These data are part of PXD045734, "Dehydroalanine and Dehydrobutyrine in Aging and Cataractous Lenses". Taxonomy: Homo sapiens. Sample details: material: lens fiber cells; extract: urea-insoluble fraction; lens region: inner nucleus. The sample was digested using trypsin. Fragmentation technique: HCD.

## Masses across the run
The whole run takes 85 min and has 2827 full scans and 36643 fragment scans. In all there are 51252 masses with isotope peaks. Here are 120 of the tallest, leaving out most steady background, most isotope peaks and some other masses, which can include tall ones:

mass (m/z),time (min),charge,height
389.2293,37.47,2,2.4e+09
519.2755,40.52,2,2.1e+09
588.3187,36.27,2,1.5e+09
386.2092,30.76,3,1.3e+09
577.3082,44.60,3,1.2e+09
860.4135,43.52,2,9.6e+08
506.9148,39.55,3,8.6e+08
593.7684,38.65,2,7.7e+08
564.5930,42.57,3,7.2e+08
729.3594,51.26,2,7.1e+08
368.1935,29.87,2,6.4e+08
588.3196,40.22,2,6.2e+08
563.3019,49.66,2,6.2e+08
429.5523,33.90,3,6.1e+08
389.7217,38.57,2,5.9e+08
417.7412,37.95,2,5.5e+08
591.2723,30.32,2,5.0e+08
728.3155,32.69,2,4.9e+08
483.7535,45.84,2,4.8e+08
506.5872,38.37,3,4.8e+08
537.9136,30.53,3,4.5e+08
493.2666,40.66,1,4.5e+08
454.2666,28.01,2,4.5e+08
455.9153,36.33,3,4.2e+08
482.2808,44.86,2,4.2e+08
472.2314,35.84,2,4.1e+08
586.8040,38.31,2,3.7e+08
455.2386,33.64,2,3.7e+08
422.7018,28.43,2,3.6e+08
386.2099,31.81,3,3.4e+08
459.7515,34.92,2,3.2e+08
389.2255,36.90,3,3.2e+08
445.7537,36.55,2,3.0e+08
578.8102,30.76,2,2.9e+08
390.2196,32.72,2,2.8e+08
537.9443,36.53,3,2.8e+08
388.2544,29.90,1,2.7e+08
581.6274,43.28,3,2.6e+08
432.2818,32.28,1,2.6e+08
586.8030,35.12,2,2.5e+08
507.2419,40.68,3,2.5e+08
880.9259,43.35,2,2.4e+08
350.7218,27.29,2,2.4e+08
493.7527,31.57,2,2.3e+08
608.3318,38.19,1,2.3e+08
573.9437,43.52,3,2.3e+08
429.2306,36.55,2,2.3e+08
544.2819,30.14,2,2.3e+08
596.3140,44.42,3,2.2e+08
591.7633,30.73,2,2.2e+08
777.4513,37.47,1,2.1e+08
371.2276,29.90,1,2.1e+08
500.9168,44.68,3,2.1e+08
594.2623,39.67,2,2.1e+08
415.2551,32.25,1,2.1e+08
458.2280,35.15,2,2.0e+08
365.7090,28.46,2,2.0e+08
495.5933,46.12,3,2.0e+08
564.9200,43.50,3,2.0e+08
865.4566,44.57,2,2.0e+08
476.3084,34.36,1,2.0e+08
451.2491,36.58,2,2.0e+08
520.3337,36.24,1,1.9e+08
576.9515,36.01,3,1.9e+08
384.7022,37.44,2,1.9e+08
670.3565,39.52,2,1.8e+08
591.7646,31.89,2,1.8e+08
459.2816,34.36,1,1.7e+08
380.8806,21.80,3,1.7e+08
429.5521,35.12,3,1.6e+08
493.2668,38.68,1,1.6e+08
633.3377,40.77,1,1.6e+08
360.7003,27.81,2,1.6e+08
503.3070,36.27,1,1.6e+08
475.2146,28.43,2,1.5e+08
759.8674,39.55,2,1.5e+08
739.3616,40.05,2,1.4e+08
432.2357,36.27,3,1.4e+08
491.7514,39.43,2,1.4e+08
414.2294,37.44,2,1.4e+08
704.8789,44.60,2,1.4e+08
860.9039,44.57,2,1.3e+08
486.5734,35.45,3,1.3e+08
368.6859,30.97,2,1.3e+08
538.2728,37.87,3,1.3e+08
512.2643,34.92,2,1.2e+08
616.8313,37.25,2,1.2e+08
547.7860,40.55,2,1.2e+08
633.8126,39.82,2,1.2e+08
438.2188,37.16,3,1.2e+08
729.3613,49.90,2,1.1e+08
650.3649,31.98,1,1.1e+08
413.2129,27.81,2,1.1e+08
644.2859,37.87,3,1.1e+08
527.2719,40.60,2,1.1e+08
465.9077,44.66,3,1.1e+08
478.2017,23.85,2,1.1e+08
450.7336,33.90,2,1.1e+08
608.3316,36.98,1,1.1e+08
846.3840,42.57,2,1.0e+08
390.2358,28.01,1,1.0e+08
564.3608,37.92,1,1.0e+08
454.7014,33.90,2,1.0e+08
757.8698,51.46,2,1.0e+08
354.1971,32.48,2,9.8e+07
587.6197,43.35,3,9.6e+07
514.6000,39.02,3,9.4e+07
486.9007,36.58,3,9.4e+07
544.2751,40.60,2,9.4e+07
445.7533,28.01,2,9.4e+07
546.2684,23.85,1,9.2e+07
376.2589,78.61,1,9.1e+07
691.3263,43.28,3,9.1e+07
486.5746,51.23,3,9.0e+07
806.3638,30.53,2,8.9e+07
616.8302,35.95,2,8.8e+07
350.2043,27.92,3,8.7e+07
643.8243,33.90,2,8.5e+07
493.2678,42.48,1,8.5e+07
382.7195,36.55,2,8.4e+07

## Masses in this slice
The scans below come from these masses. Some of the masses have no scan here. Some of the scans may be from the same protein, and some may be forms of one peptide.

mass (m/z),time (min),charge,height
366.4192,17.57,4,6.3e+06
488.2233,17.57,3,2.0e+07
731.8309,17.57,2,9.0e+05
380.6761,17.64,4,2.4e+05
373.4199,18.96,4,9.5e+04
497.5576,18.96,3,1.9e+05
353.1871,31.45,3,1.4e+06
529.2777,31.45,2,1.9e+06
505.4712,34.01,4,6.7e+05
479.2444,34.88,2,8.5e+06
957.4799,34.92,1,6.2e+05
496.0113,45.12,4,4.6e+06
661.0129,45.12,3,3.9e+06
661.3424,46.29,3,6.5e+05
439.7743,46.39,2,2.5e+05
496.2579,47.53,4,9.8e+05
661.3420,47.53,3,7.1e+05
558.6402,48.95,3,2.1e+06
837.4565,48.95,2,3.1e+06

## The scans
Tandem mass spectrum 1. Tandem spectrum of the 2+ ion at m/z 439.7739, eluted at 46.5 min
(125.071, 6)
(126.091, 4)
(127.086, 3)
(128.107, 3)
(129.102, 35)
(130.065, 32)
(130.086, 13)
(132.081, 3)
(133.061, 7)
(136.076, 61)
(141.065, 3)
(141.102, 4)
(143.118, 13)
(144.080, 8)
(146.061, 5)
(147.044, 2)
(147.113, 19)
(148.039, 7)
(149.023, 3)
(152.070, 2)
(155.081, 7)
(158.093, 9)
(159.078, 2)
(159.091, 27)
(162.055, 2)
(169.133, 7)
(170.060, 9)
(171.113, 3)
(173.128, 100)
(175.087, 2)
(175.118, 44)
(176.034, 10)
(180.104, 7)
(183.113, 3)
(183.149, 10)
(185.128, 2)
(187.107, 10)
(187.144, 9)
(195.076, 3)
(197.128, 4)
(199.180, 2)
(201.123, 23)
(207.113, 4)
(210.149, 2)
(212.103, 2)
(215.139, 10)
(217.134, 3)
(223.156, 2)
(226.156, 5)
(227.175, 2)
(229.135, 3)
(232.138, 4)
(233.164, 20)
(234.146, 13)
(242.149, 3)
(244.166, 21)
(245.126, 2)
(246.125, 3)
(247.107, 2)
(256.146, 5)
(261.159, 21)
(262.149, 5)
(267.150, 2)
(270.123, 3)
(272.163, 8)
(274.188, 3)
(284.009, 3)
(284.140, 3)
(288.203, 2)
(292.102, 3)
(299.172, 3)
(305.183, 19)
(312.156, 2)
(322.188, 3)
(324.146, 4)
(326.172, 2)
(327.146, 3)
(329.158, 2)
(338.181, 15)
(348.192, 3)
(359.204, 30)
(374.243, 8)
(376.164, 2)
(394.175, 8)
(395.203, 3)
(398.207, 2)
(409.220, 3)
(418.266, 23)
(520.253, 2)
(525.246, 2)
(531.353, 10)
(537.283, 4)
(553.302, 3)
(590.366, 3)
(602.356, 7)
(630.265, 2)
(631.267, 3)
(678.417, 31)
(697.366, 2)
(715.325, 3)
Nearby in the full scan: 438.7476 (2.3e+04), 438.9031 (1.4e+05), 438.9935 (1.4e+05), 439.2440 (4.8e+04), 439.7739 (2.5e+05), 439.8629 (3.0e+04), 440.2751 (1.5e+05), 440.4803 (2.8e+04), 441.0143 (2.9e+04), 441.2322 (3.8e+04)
Annotation: 129.102 is y1-H2O, 130.086 is y1-NH3, 147.113 is y1, 173.128 is a2, 183.113 is b2-H2O, 201.123 is b2, 234.146 is y2, 272.163 is int(IAS), 305.183 is y3, 348.192 is b3, 374.243 is int(LFI), 418.266 is y4, 531.353 is y5, 678.417 is y6
First choice: SLFIIASK
Estimated confidence: 99%
Protein: Glucose-6-phosphate isomerase (GPI, P06744)

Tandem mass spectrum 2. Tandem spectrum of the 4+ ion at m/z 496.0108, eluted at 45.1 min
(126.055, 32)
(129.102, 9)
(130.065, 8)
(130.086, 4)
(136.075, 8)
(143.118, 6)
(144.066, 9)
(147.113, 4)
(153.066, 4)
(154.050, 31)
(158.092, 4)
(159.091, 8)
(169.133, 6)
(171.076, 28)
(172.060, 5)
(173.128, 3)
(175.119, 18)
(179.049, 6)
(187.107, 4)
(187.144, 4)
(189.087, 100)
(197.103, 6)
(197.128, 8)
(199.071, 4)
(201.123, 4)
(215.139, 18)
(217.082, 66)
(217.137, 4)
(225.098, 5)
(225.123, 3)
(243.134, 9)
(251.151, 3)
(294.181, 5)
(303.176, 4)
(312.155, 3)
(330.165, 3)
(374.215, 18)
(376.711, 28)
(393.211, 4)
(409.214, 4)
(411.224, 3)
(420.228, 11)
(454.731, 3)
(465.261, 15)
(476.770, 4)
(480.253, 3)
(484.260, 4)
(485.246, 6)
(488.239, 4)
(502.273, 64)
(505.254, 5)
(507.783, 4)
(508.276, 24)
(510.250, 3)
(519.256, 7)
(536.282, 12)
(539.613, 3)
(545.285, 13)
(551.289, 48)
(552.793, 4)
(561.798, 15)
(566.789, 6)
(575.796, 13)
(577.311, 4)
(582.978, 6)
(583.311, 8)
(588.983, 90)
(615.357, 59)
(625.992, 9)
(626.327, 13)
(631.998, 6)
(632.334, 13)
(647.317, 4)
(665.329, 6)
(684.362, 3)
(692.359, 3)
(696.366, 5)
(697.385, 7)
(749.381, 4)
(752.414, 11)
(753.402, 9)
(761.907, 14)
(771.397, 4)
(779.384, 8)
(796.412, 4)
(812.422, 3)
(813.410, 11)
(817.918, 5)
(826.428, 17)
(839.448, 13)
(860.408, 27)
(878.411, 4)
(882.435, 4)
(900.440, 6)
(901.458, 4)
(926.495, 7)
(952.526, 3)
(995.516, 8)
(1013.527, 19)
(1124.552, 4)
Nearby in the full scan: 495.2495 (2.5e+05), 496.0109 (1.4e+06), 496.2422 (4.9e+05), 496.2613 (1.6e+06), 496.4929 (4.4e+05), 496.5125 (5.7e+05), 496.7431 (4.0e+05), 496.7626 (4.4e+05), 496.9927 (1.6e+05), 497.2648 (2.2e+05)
Annotation: 158.092 is y1-NH3, 173.128 is int(LS-CO), 175.119 is y1, 189.087 is a2, 197.103 is int(SH-CO), 199.071 is b2-H2O, 201.123 is int(LS), 215.139 is int(Q(+0.98)L-CO), 217.082 is b2, 225.098 is int(SH), 243.134 is int(Q(+0.98)L), 251.151 is int(HL), 303.176 is y2, 312.155 is b3-H2O, 330.165 is b3, 374.215 is y3, 376.711 is y6^2, 411.224 is y7-H2O^2, 420.228 is y7^2, 465.261 is y12^3, 476.770 is y8^2, 484.260 is y4-H2O, 485.246 is y4-NH3, 502.273 is y4, 508.276 is y13^3, 551.289 is y14^3, 588.983 is y15^3, 615.357 is y5, 631.998 is y16^3, 632.334 is y16^3 M+1, 697.385 is y12^2, 752.414 is y6, 761.907 is y13^2, 817.918 is y14-NH3^2, 826.428 is y14^2, 839.448 is y7, 952.526 is y8, 1124.552 is b10-H2O
First choice: SQ(+0.98)LEEGREVLSHLQAQR
Estimated confidence: 98%
Protein: Filensin (BFSP1, Q12934)

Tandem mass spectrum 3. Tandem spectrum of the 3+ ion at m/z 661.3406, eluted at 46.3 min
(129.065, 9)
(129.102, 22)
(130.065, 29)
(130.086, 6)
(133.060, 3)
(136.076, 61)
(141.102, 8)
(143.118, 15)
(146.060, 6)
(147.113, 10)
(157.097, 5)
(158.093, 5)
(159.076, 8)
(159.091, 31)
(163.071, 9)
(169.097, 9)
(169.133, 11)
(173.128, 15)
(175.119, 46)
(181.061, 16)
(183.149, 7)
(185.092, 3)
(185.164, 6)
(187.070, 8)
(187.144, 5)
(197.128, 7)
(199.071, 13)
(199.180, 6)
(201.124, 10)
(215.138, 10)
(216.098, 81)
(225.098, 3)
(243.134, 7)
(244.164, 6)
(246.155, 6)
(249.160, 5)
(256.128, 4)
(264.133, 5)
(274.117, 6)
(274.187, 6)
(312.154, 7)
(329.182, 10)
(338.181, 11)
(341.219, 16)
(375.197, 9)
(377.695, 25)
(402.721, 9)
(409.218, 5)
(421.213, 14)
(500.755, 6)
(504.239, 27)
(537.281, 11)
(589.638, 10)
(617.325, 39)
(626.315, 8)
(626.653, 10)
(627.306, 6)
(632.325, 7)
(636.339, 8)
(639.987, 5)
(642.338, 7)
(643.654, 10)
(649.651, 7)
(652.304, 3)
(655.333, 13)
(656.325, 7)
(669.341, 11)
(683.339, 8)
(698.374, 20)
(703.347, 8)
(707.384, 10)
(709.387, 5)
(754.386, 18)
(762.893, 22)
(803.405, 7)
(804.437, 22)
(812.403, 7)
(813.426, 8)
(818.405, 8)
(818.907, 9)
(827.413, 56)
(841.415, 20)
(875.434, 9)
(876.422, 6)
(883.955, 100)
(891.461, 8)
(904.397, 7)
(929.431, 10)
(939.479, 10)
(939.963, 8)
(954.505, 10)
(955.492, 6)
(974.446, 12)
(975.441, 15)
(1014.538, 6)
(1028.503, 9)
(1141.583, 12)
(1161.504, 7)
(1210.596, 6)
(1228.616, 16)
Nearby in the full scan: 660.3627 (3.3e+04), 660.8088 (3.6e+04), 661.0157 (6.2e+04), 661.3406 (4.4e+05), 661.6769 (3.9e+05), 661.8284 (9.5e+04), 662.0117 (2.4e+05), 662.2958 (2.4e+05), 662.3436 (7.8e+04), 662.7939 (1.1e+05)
Against scan 2, the neutral mass is about 0.99 Da heavier. The peaks in common include that scan's y1. Shifted by that mass, divided by the ion's charge: that scan's y3 to 375.197, y16^3 to 632.325.
Annotation: 158.093 is y1-NH3, 159.076 is int(EG-CO), 173.128 is int(LS-CO), 175.119 is y1, 187.070 is int(EG), 199.071 is b2-NH3, 201.124 is int(LS), 215.138 is int(LE-CO), 216.098 is b2, 225.098 is int(SH), 243.134 is int(LE), 312.154 is b3-NH3, 329.182 is b3, 338.181 is int(LSH), 375.197 is y3, 377.695 is y6^2, 421.213 is y7^2, 504.239 is y4, 589.638 is y15^3, 617.325 is y5, 632.325 is y16^3, 655.333 is prec-H2O^3, 683.339 is b12^2, 698.374 is y12^2, 754.386 is y6, 762.893 is y13^2, 818.405 is y14-H2O^2, 818.907 is y14-NH3^2, 827.413 is y14^2, 841.415 is y7, 875.434 is y15-NH3^2, 883.955 is y15^2, 929.431 is b8, 939.479 is y16-NH3^2, 954.505 is y8, 1028.503 is b9, 1141.583 is b10, 1210.596 is b11-H2O, 1228.616 is b11
First choice: SQLEEGREVLSHLQ(+0.98)AQ(+0.98)R
Estimated confidence: 99%
Protein: Filensin (BFSP1, Q12934)

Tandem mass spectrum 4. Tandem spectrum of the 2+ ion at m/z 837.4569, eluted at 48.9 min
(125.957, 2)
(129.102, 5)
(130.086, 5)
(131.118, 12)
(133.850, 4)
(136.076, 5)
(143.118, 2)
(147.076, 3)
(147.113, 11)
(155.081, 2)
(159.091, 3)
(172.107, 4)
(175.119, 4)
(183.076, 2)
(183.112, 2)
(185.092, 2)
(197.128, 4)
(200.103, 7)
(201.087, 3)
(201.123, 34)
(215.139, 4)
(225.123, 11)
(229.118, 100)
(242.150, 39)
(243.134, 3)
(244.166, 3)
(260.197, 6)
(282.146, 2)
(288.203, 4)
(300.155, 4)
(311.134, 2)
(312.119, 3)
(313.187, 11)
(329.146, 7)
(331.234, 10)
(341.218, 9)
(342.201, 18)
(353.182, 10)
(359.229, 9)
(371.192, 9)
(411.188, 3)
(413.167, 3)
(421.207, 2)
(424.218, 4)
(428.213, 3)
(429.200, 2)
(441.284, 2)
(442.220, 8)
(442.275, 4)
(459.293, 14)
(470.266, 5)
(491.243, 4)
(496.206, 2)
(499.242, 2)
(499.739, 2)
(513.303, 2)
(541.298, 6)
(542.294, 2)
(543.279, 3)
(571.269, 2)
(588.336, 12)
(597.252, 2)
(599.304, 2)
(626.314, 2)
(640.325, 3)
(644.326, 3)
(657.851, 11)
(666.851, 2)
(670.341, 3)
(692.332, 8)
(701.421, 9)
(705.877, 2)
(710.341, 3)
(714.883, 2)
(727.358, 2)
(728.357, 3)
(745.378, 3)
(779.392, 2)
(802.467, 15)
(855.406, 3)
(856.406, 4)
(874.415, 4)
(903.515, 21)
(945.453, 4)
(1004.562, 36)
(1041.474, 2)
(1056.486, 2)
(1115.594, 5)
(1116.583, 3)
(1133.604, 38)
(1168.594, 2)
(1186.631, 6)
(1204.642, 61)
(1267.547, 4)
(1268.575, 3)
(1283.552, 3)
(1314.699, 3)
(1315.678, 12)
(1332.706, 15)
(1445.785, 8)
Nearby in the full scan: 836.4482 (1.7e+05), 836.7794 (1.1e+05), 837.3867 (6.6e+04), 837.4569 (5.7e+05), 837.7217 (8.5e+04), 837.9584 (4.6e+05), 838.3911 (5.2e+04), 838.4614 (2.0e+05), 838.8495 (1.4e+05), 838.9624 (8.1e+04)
Annotation: 129.102 is y1-H2O, 130.086 is y1-NH3, 147.113 is y1, 172.107 is int(QA-CO), 197.128 is int(TL-H2O), 200.103 is int(QA), 201.087 is int(AQ(+0.98)), 201.123 is a2, 215.139 is int(TL), 225.123 is int(EL-H2O), 229.118 is b2, 242.150 is int(LQ), 243.134 is int(EL), 260.197 is y2, 313.187 is int(LQA), 329.146 is int(QAQ(+0.98)), 331.234 is y3, 342.201 is b3, 353.182 is int(ELQ-H2O), 371.192 is int(ELQ), 441.284 is y4-H2O, 459.293 is y4, 470.266 is b4, 513.303 is a5, 541.298 is b5, 588.336 is y5, 657.851 is y12-H2O^2, 666.851 is y12^2, 670.341 is b6, 701.421 is y6, 714.883 is y13-NH3^2, 802.467 is y7, 855.406 is b8-NH3, 903.515 is y8, 1004.562 is y9, 1115.594 is y10-H2O, 1116.583 is y10-NH3, 1133.604 is y10, 1186.631 is y11-H2O, 1204.642 is y11, 1314.699 is y12-H2O, 1315.678 is y12-NH3, 1332.706 is y12, 1445.785 is y13
First choice: VELQAQ(+0.98)TTTLEQAIK
Estimated confidence: 99%
Protein: Filensin (BFSP1, Q12934)

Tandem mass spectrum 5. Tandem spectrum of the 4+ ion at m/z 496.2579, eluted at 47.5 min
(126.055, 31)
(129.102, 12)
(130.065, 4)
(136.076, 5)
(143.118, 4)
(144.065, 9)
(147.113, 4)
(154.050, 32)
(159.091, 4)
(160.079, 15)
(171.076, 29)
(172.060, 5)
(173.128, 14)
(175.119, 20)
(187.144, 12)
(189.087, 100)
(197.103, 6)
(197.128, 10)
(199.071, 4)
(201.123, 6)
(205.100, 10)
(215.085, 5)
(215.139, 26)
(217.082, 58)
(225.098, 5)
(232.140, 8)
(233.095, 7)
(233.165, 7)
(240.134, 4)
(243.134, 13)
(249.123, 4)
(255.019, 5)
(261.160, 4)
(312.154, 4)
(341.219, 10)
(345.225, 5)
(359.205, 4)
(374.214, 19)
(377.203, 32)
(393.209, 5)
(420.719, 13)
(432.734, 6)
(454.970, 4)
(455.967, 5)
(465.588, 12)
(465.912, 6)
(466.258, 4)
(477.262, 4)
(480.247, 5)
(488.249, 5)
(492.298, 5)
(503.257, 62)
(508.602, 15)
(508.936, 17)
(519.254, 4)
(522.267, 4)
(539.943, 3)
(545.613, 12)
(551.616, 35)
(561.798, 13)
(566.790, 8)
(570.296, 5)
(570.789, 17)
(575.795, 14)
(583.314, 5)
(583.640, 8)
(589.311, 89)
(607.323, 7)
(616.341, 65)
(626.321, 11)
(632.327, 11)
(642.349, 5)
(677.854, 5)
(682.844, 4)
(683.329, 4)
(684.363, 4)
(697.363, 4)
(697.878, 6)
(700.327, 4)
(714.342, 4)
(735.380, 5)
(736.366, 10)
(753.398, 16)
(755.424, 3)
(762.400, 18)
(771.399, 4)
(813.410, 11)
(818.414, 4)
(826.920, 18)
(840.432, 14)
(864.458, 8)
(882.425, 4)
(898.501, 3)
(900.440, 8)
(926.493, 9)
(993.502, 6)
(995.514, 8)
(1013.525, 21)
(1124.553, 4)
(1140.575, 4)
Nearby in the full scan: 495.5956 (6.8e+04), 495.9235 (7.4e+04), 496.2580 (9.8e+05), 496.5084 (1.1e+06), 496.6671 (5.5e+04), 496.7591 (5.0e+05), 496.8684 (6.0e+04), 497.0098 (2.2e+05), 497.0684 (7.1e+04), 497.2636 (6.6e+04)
Compared with scan 2, this peptide measures about 0.99 Da heavier. The peaks in common include that scan's b2, y1 and y3. Shifted by that mass, divided by the ion's charge: that scan's y4 to 503.257, y5 to 616.341, y6 to 753.398, y6^2 to 377.203, y7 to 840.432.
Annotation: 173.128 is int(LS-CO), 175.119 is y1, 189.087 is a2, 197.103 is int(SH-CO), 199.071 is b2-H2O, 201.123 is int(LS), 215.139 is int(Q(+0.98)L-CO), 217.082 is b2, 225.098 is int(SH), 243.134 is int(Q(+0.98)L), 312.154 is b3-H2O, 374.214 is y3, 377.203 is y6^2, 420.719 is y7^2, 465.588 is y12^3, 477.262 is y8^2, 503.257 is y4, 508.602 is y13^3, 508.936 is y13^3 M+1, 551.616 is y14^3, 589.311 is y15^3, 616.341 is y5, 632.327 is y16^3, 697.878 is y12^2, 753.398 is y6, 762.400 is y13^2, 818.414 is y14-NH3^2, 826.920 is y14^2, 840.432 is y7, 1124.553 is b10-H2O
First choice: SQ(+0.98)LEEGREVLSHLQ(+0.98)AQR
Estimated confidence: 95%
Protein: Filensin (BFSP1, Q12934)

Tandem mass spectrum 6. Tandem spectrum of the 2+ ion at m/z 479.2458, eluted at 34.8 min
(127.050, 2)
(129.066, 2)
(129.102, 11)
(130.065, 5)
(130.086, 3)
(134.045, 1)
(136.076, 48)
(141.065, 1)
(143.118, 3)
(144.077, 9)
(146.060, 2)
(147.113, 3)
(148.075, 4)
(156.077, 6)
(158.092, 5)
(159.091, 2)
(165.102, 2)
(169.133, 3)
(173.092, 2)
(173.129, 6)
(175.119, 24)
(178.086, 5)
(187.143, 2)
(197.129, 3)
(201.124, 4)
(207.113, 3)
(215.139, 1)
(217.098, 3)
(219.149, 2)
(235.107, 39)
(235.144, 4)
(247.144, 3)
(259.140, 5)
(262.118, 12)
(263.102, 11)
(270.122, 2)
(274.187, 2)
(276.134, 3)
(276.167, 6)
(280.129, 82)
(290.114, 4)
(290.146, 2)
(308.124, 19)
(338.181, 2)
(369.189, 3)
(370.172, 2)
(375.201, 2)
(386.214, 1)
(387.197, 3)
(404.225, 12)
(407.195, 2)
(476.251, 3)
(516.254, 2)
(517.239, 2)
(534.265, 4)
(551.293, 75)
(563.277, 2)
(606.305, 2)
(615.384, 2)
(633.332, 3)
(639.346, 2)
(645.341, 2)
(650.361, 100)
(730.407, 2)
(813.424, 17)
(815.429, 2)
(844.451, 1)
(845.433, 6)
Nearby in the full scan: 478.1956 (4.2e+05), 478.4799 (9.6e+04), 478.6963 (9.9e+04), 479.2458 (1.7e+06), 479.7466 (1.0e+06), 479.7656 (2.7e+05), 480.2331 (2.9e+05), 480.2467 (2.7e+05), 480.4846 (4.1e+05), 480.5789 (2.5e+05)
Annotation: 136.076 is Y immonium, 158.092 is y1-NH3, 175.119 is y1, 219.149 is int(VF-CO), 247.144 is int(VF), 259.140 is y2-NH3, 276.134 is int(FQ), 276.167 is y2, 280.129 is a2, 290.114 is b2-H2O, 308.124 is b2, 375.201 is int(VFQ), 386.214 is y3-H2O, 387.197 is y3-NH3, 404.225 is y3, 407.195 is b3, 476.251 is int(VFQT), 534.265 is y4-NH3, 551.293 is y4, 633.332 is y5-NH3, 650.361 is y5, 813.424 is y6
First choice: (+57.02)-SYVFQTR
Estimated confidence: 85%
Protein: Filensin (BFSP1, Q12934)

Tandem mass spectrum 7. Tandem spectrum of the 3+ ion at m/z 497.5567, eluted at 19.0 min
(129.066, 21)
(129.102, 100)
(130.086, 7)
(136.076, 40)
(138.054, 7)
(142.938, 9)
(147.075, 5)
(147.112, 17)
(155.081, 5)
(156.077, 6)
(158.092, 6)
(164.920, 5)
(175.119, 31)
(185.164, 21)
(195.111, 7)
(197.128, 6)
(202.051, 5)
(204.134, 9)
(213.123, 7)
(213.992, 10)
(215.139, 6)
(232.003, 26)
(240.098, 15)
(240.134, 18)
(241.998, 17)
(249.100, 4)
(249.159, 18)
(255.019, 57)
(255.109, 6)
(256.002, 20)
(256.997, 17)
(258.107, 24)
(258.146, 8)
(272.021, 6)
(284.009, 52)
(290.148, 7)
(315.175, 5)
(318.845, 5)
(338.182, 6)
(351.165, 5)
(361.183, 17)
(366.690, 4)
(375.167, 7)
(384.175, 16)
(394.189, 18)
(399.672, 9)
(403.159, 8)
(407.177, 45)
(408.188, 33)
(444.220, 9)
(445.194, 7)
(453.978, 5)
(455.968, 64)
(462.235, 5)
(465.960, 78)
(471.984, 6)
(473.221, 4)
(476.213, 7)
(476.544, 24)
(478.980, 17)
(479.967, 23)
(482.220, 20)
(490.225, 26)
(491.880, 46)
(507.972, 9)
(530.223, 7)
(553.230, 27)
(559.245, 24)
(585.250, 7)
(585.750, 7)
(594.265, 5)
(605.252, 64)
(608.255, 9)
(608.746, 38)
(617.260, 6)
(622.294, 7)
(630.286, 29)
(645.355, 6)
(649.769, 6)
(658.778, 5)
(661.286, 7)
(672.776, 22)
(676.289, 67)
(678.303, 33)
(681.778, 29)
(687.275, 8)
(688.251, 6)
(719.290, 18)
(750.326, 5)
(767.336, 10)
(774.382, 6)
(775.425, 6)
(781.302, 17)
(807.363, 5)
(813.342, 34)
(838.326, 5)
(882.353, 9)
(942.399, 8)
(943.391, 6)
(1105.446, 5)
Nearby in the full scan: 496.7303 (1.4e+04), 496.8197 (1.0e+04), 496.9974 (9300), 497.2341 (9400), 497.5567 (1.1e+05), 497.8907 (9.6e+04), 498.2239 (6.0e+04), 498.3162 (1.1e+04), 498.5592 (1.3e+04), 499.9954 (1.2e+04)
Annotation: 136.076 is Y immonium, 158.092 is y1-NH3, 175.119 is y1, 240.134 is b2-H2O, 258.146 is b2, 290.148 is y2, 361.183 is y3, 399.672 is b6-NH3^2, 407.177 is y7^2, 408.188 is b6^2, 490.225 is y4, 491.880 is prec-NH3^3, 553.230 is y9^2, 605.252 is y5, 608.255 is y10-H2O^2, 608.746 is y10-NH3^2, 617.260 is y10^2, 649.769 is b11-H2O^2, 658.778 is b11^2, 661.286 is b5-NH3, 672.776 is y11-H2O^2, 676.289 is y6, 678.303 is b5, 681.778 is y11^2, 813.342 is y7, 942.399 is y8, 1105.446 is y9
First choice: KEQYEHADEAS(+27.99)R
Estimated confidence: 90%
Protein: Filensin (BFSP1, Q12934)

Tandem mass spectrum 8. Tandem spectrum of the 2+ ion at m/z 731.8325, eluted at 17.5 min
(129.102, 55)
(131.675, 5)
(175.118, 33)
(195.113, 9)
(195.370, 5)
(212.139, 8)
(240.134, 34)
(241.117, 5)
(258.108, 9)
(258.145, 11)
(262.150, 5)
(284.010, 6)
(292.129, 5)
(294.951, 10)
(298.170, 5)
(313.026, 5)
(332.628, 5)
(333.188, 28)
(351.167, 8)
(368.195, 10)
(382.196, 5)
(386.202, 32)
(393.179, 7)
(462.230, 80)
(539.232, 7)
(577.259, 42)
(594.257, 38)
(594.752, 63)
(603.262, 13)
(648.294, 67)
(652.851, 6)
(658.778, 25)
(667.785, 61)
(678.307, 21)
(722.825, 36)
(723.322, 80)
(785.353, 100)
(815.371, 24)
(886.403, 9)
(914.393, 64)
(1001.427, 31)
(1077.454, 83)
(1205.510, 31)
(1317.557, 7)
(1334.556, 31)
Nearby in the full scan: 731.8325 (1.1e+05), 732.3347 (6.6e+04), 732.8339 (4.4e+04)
Compared with scan 7, this peptide measures about 28.00 Da lighter. The peaks in common include that scan's b2, b5 and y1. Shifted by that mass: scan 7's y2 to 262.150, y3 to 333.188, y4 to 462.230, y5 to 577.259, y6 to 648.294.
Annotation: 175.118 is y1, 240.134 is b2-H2O, 241.117 is b2-NH3, 258.108 is int(EQ), 258.145 is b2, 262.150 is y2, 292.129 is int(QY), 333.188 is y3, 368.195 is b3-H2O, 386.202 is b3, 393.179 is y7^2, 462.230 is y4, 539.232 is y9^2, 577.259 is y5, 594.257 is y10-H2O^2, 594.752 is y10-NH3^2, 603.262 is y10^2, 648.294 is y6, 658.778 is y11-H2O^2, 667.785 is y11^2, 678.307 is b5, 722.825 is prec-H2O^2, 723.322 is prec-NH3^2, 785.353 is y7, 815.371 is b6, 886.403 is b7, 914.393 is y8, 1001.427 is b8, 1077.454 is y9, 1205.510 is y10, 1334.556 is y11
First choice: KEQYEHADEASR
Estimated confidence: 99%
Protein: Filensin (BFSP1, Q12934)

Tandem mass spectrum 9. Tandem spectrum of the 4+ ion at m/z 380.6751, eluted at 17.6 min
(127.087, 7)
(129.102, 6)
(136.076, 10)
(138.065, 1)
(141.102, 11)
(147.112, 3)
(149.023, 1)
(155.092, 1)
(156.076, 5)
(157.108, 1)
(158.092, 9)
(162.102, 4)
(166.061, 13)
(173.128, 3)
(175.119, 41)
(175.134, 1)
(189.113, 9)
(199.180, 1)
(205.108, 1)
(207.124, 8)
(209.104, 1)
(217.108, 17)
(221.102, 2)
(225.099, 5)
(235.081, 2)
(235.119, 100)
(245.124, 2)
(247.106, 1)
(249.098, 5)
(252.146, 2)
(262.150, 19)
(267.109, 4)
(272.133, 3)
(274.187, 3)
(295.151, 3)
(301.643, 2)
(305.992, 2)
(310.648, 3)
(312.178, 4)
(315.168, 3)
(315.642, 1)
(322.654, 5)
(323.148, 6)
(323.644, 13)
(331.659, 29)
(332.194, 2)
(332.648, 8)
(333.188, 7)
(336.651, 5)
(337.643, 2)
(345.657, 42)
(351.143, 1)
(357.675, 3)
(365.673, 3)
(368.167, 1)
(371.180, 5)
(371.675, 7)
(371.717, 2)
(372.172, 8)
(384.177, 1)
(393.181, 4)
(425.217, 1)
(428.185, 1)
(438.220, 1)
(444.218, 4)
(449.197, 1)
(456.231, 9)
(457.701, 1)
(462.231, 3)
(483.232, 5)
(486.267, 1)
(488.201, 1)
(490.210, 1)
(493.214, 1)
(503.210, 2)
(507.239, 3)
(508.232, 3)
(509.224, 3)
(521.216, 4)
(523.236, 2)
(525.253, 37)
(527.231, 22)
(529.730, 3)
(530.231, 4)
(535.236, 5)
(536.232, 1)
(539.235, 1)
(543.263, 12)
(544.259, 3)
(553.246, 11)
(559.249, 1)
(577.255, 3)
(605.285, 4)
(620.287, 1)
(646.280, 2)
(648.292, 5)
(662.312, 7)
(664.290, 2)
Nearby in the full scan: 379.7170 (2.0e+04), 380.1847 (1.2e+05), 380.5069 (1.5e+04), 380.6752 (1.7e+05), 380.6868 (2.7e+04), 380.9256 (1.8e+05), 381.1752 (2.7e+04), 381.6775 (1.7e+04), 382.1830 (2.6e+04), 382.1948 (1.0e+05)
Annotation: 136.076 is Y immonium, 157.108 is y1-H2O, 158.092 is y1-NH3, 175.119 is y1, 245.124 is y2-NH3, 262.150 is y2, 315.168 is b2, 315.642 is y6-H2O^2, 333.188 is y3, 368.167 is b5^2, 384.177 is y7-H2O^2, 393.181 is y7^2, 425.217 is b3-H2O, 428.185 is b6-NH3^2, 444.218 is y4-H2O, 449.197 is b11^3, 457.701 is y8^2, 462.231 is y4, 521.216 is b8-NH3^2, 529.730 is b8^2, 530.231 is y9-H2O^2, 539.235 is y9^2, 559.249 is y5-H2O, 577.255 is y5, 648.292 is y6, 664.290 is b11-H2O^2
First choice: KE(+57.02)QYEHADEASR
Estimated confidence: 35%
Other contenders: (+57.02)-KEQYEHADEASR (confidence 30%); K(+57.02)EQYEHADEASR (confidence 10%)
Protein: Filensin (BFSP1, Q12934), if the peptide is right

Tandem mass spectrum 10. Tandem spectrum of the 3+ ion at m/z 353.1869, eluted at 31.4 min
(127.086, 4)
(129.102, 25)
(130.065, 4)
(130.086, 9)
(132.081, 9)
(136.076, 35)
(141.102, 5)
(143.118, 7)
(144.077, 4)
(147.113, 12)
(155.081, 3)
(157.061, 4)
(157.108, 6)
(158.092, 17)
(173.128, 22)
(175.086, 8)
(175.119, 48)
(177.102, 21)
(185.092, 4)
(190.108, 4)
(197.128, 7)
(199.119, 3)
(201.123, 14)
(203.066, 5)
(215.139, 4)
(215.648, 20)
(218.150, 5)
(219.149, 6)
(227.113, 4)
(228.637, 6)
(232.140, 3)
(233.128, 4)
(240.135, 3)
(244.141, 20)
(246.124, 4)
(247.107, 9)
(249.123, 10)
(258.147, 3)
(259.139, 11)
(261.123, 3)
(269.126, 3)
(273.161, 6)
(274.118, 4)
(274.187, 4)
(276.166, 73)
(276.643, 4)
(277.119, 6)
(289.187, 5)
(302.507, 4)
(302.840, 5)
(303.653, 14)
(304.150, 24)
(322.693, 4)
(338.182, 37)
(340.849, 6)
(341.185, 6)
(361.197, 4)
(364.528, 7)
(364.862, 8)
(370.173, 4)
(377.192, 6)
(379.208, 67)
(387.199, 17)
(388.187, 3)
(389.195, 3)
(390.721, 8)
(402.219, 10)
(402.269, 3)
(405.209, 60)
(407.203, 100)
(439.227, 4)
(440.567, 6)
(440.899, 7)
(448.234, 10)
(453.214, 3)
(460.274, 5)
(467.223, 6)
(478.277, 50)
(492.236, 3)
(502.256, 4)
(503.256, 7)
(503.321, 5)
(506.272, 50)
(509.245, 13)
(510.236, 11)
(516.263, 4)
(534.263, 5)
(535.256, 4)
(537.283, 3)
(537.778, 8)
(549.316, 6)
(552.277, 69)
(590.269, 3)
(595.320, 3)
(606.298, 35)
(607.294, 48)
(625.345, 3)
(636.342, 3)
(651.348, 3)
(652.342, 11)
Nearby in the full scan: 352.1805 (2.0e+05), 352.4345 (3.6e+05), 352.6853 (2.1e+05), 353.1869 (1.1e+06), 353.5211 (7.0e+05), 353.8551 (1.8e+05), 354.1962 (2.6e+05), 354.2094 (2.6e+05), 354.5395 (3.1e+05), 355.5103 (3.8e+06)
Compared with scan 6, the neutral mass is about 100.06 Da heavier. Recurring here: that scan's y1 and y2. Moved by the same mass: that scan's y4 to 651.348 (y5 here).
Annotation: 136.076 is Y immonium, 157.108 is y1-H2O, 158.092 is y1-NH3, 175.119 is y1, 227.113 is b2-NH3, 244.141 is b2, 249.123 is int(FQ(+0.98)-CO), 259.139 is y2-NH3, 276.166 is y2, 276.643 is y4^2, 277.119 is int(FQ(+0.98)), 379.208 is a3, 387.199 is y3-H2O, 389.195 is b3-H2O, 405.209 is y3, 407.203 is b3, 478.277 is a4, 506.272 is b4, 534.263 is y4-H2O, 535.256 is y4-NH3, 552.277 is y4, 651.348 is y5
First choice: RSYVFQ(+0.98)TR
Estimated confidence: 99%
Protein: Filensin (BFSP1, Q12934)

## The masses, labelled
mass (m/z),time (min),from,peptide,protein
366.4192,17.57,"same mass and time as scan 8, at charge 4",KEQYEHADEASR,BFSP1
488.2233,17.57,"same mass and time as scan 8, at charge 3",KEQYEHADEASR,BFSP1
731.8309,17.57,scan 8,KEQYEHADEASR,BFSP1
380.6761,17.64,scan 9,KE(+57.02)QYEHADEASR (only a guess),"BFSP1, if the peptide is right"
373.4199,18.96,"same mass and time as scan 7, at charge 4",KEQYEHADEAS(+27.99)R,BFSP1
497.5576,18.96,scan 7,KEQYEHADEAS(+27.99)R,BFSP1
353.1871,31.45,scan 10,RSYVFQ(+0.98)TR,BFSP1
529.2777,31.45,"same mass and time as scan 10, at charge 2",RSYVFQ(+0.98)TR,BFSP1
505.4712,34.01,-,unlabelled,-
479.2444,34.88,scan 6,(+57.02)-SYVFQTR,BFSP1
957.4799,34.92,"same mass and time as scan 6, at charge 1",(+57.02)-SYVFQTR,BFSP1
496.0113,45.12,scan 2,SQ(+0.98)LEEGREVLSHLQAQR,BFSP1
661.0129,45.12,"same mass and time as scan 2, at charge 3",SQ(+0.98)LEEGREVLSHLQAQR,BFSP1
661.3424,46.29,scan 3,SQLEEGREVLSHLQ(+0.98)AQ(+0.98)R,BFSP1
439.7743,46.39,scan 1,SLFIIASK,GPI
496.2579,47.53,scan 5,SQ(+0.98)LEEGREVLSHLQ(+0.98)AQR,BFSP1
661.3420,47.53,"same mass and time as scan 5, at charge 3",SQ(+0.98)LEEGREVLSHLQ(+0.98)AQR,BFSP1
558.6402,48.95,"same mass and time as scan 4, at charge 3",VELQAQ(+0.98)TTTLEQAIK,BFSP1
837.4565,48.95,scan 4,VELQAQ(+0.98)TTTLEQAIK,BFSP1

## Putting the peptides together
- Scans 2, 3, 4, 5, 6, 7, 8 and 10: 5 peptides of Filensin (BFSP1, Q12934). These scans cover residues 4-23 and 223-254 of its 665 residues. Scan 9 may belong here too.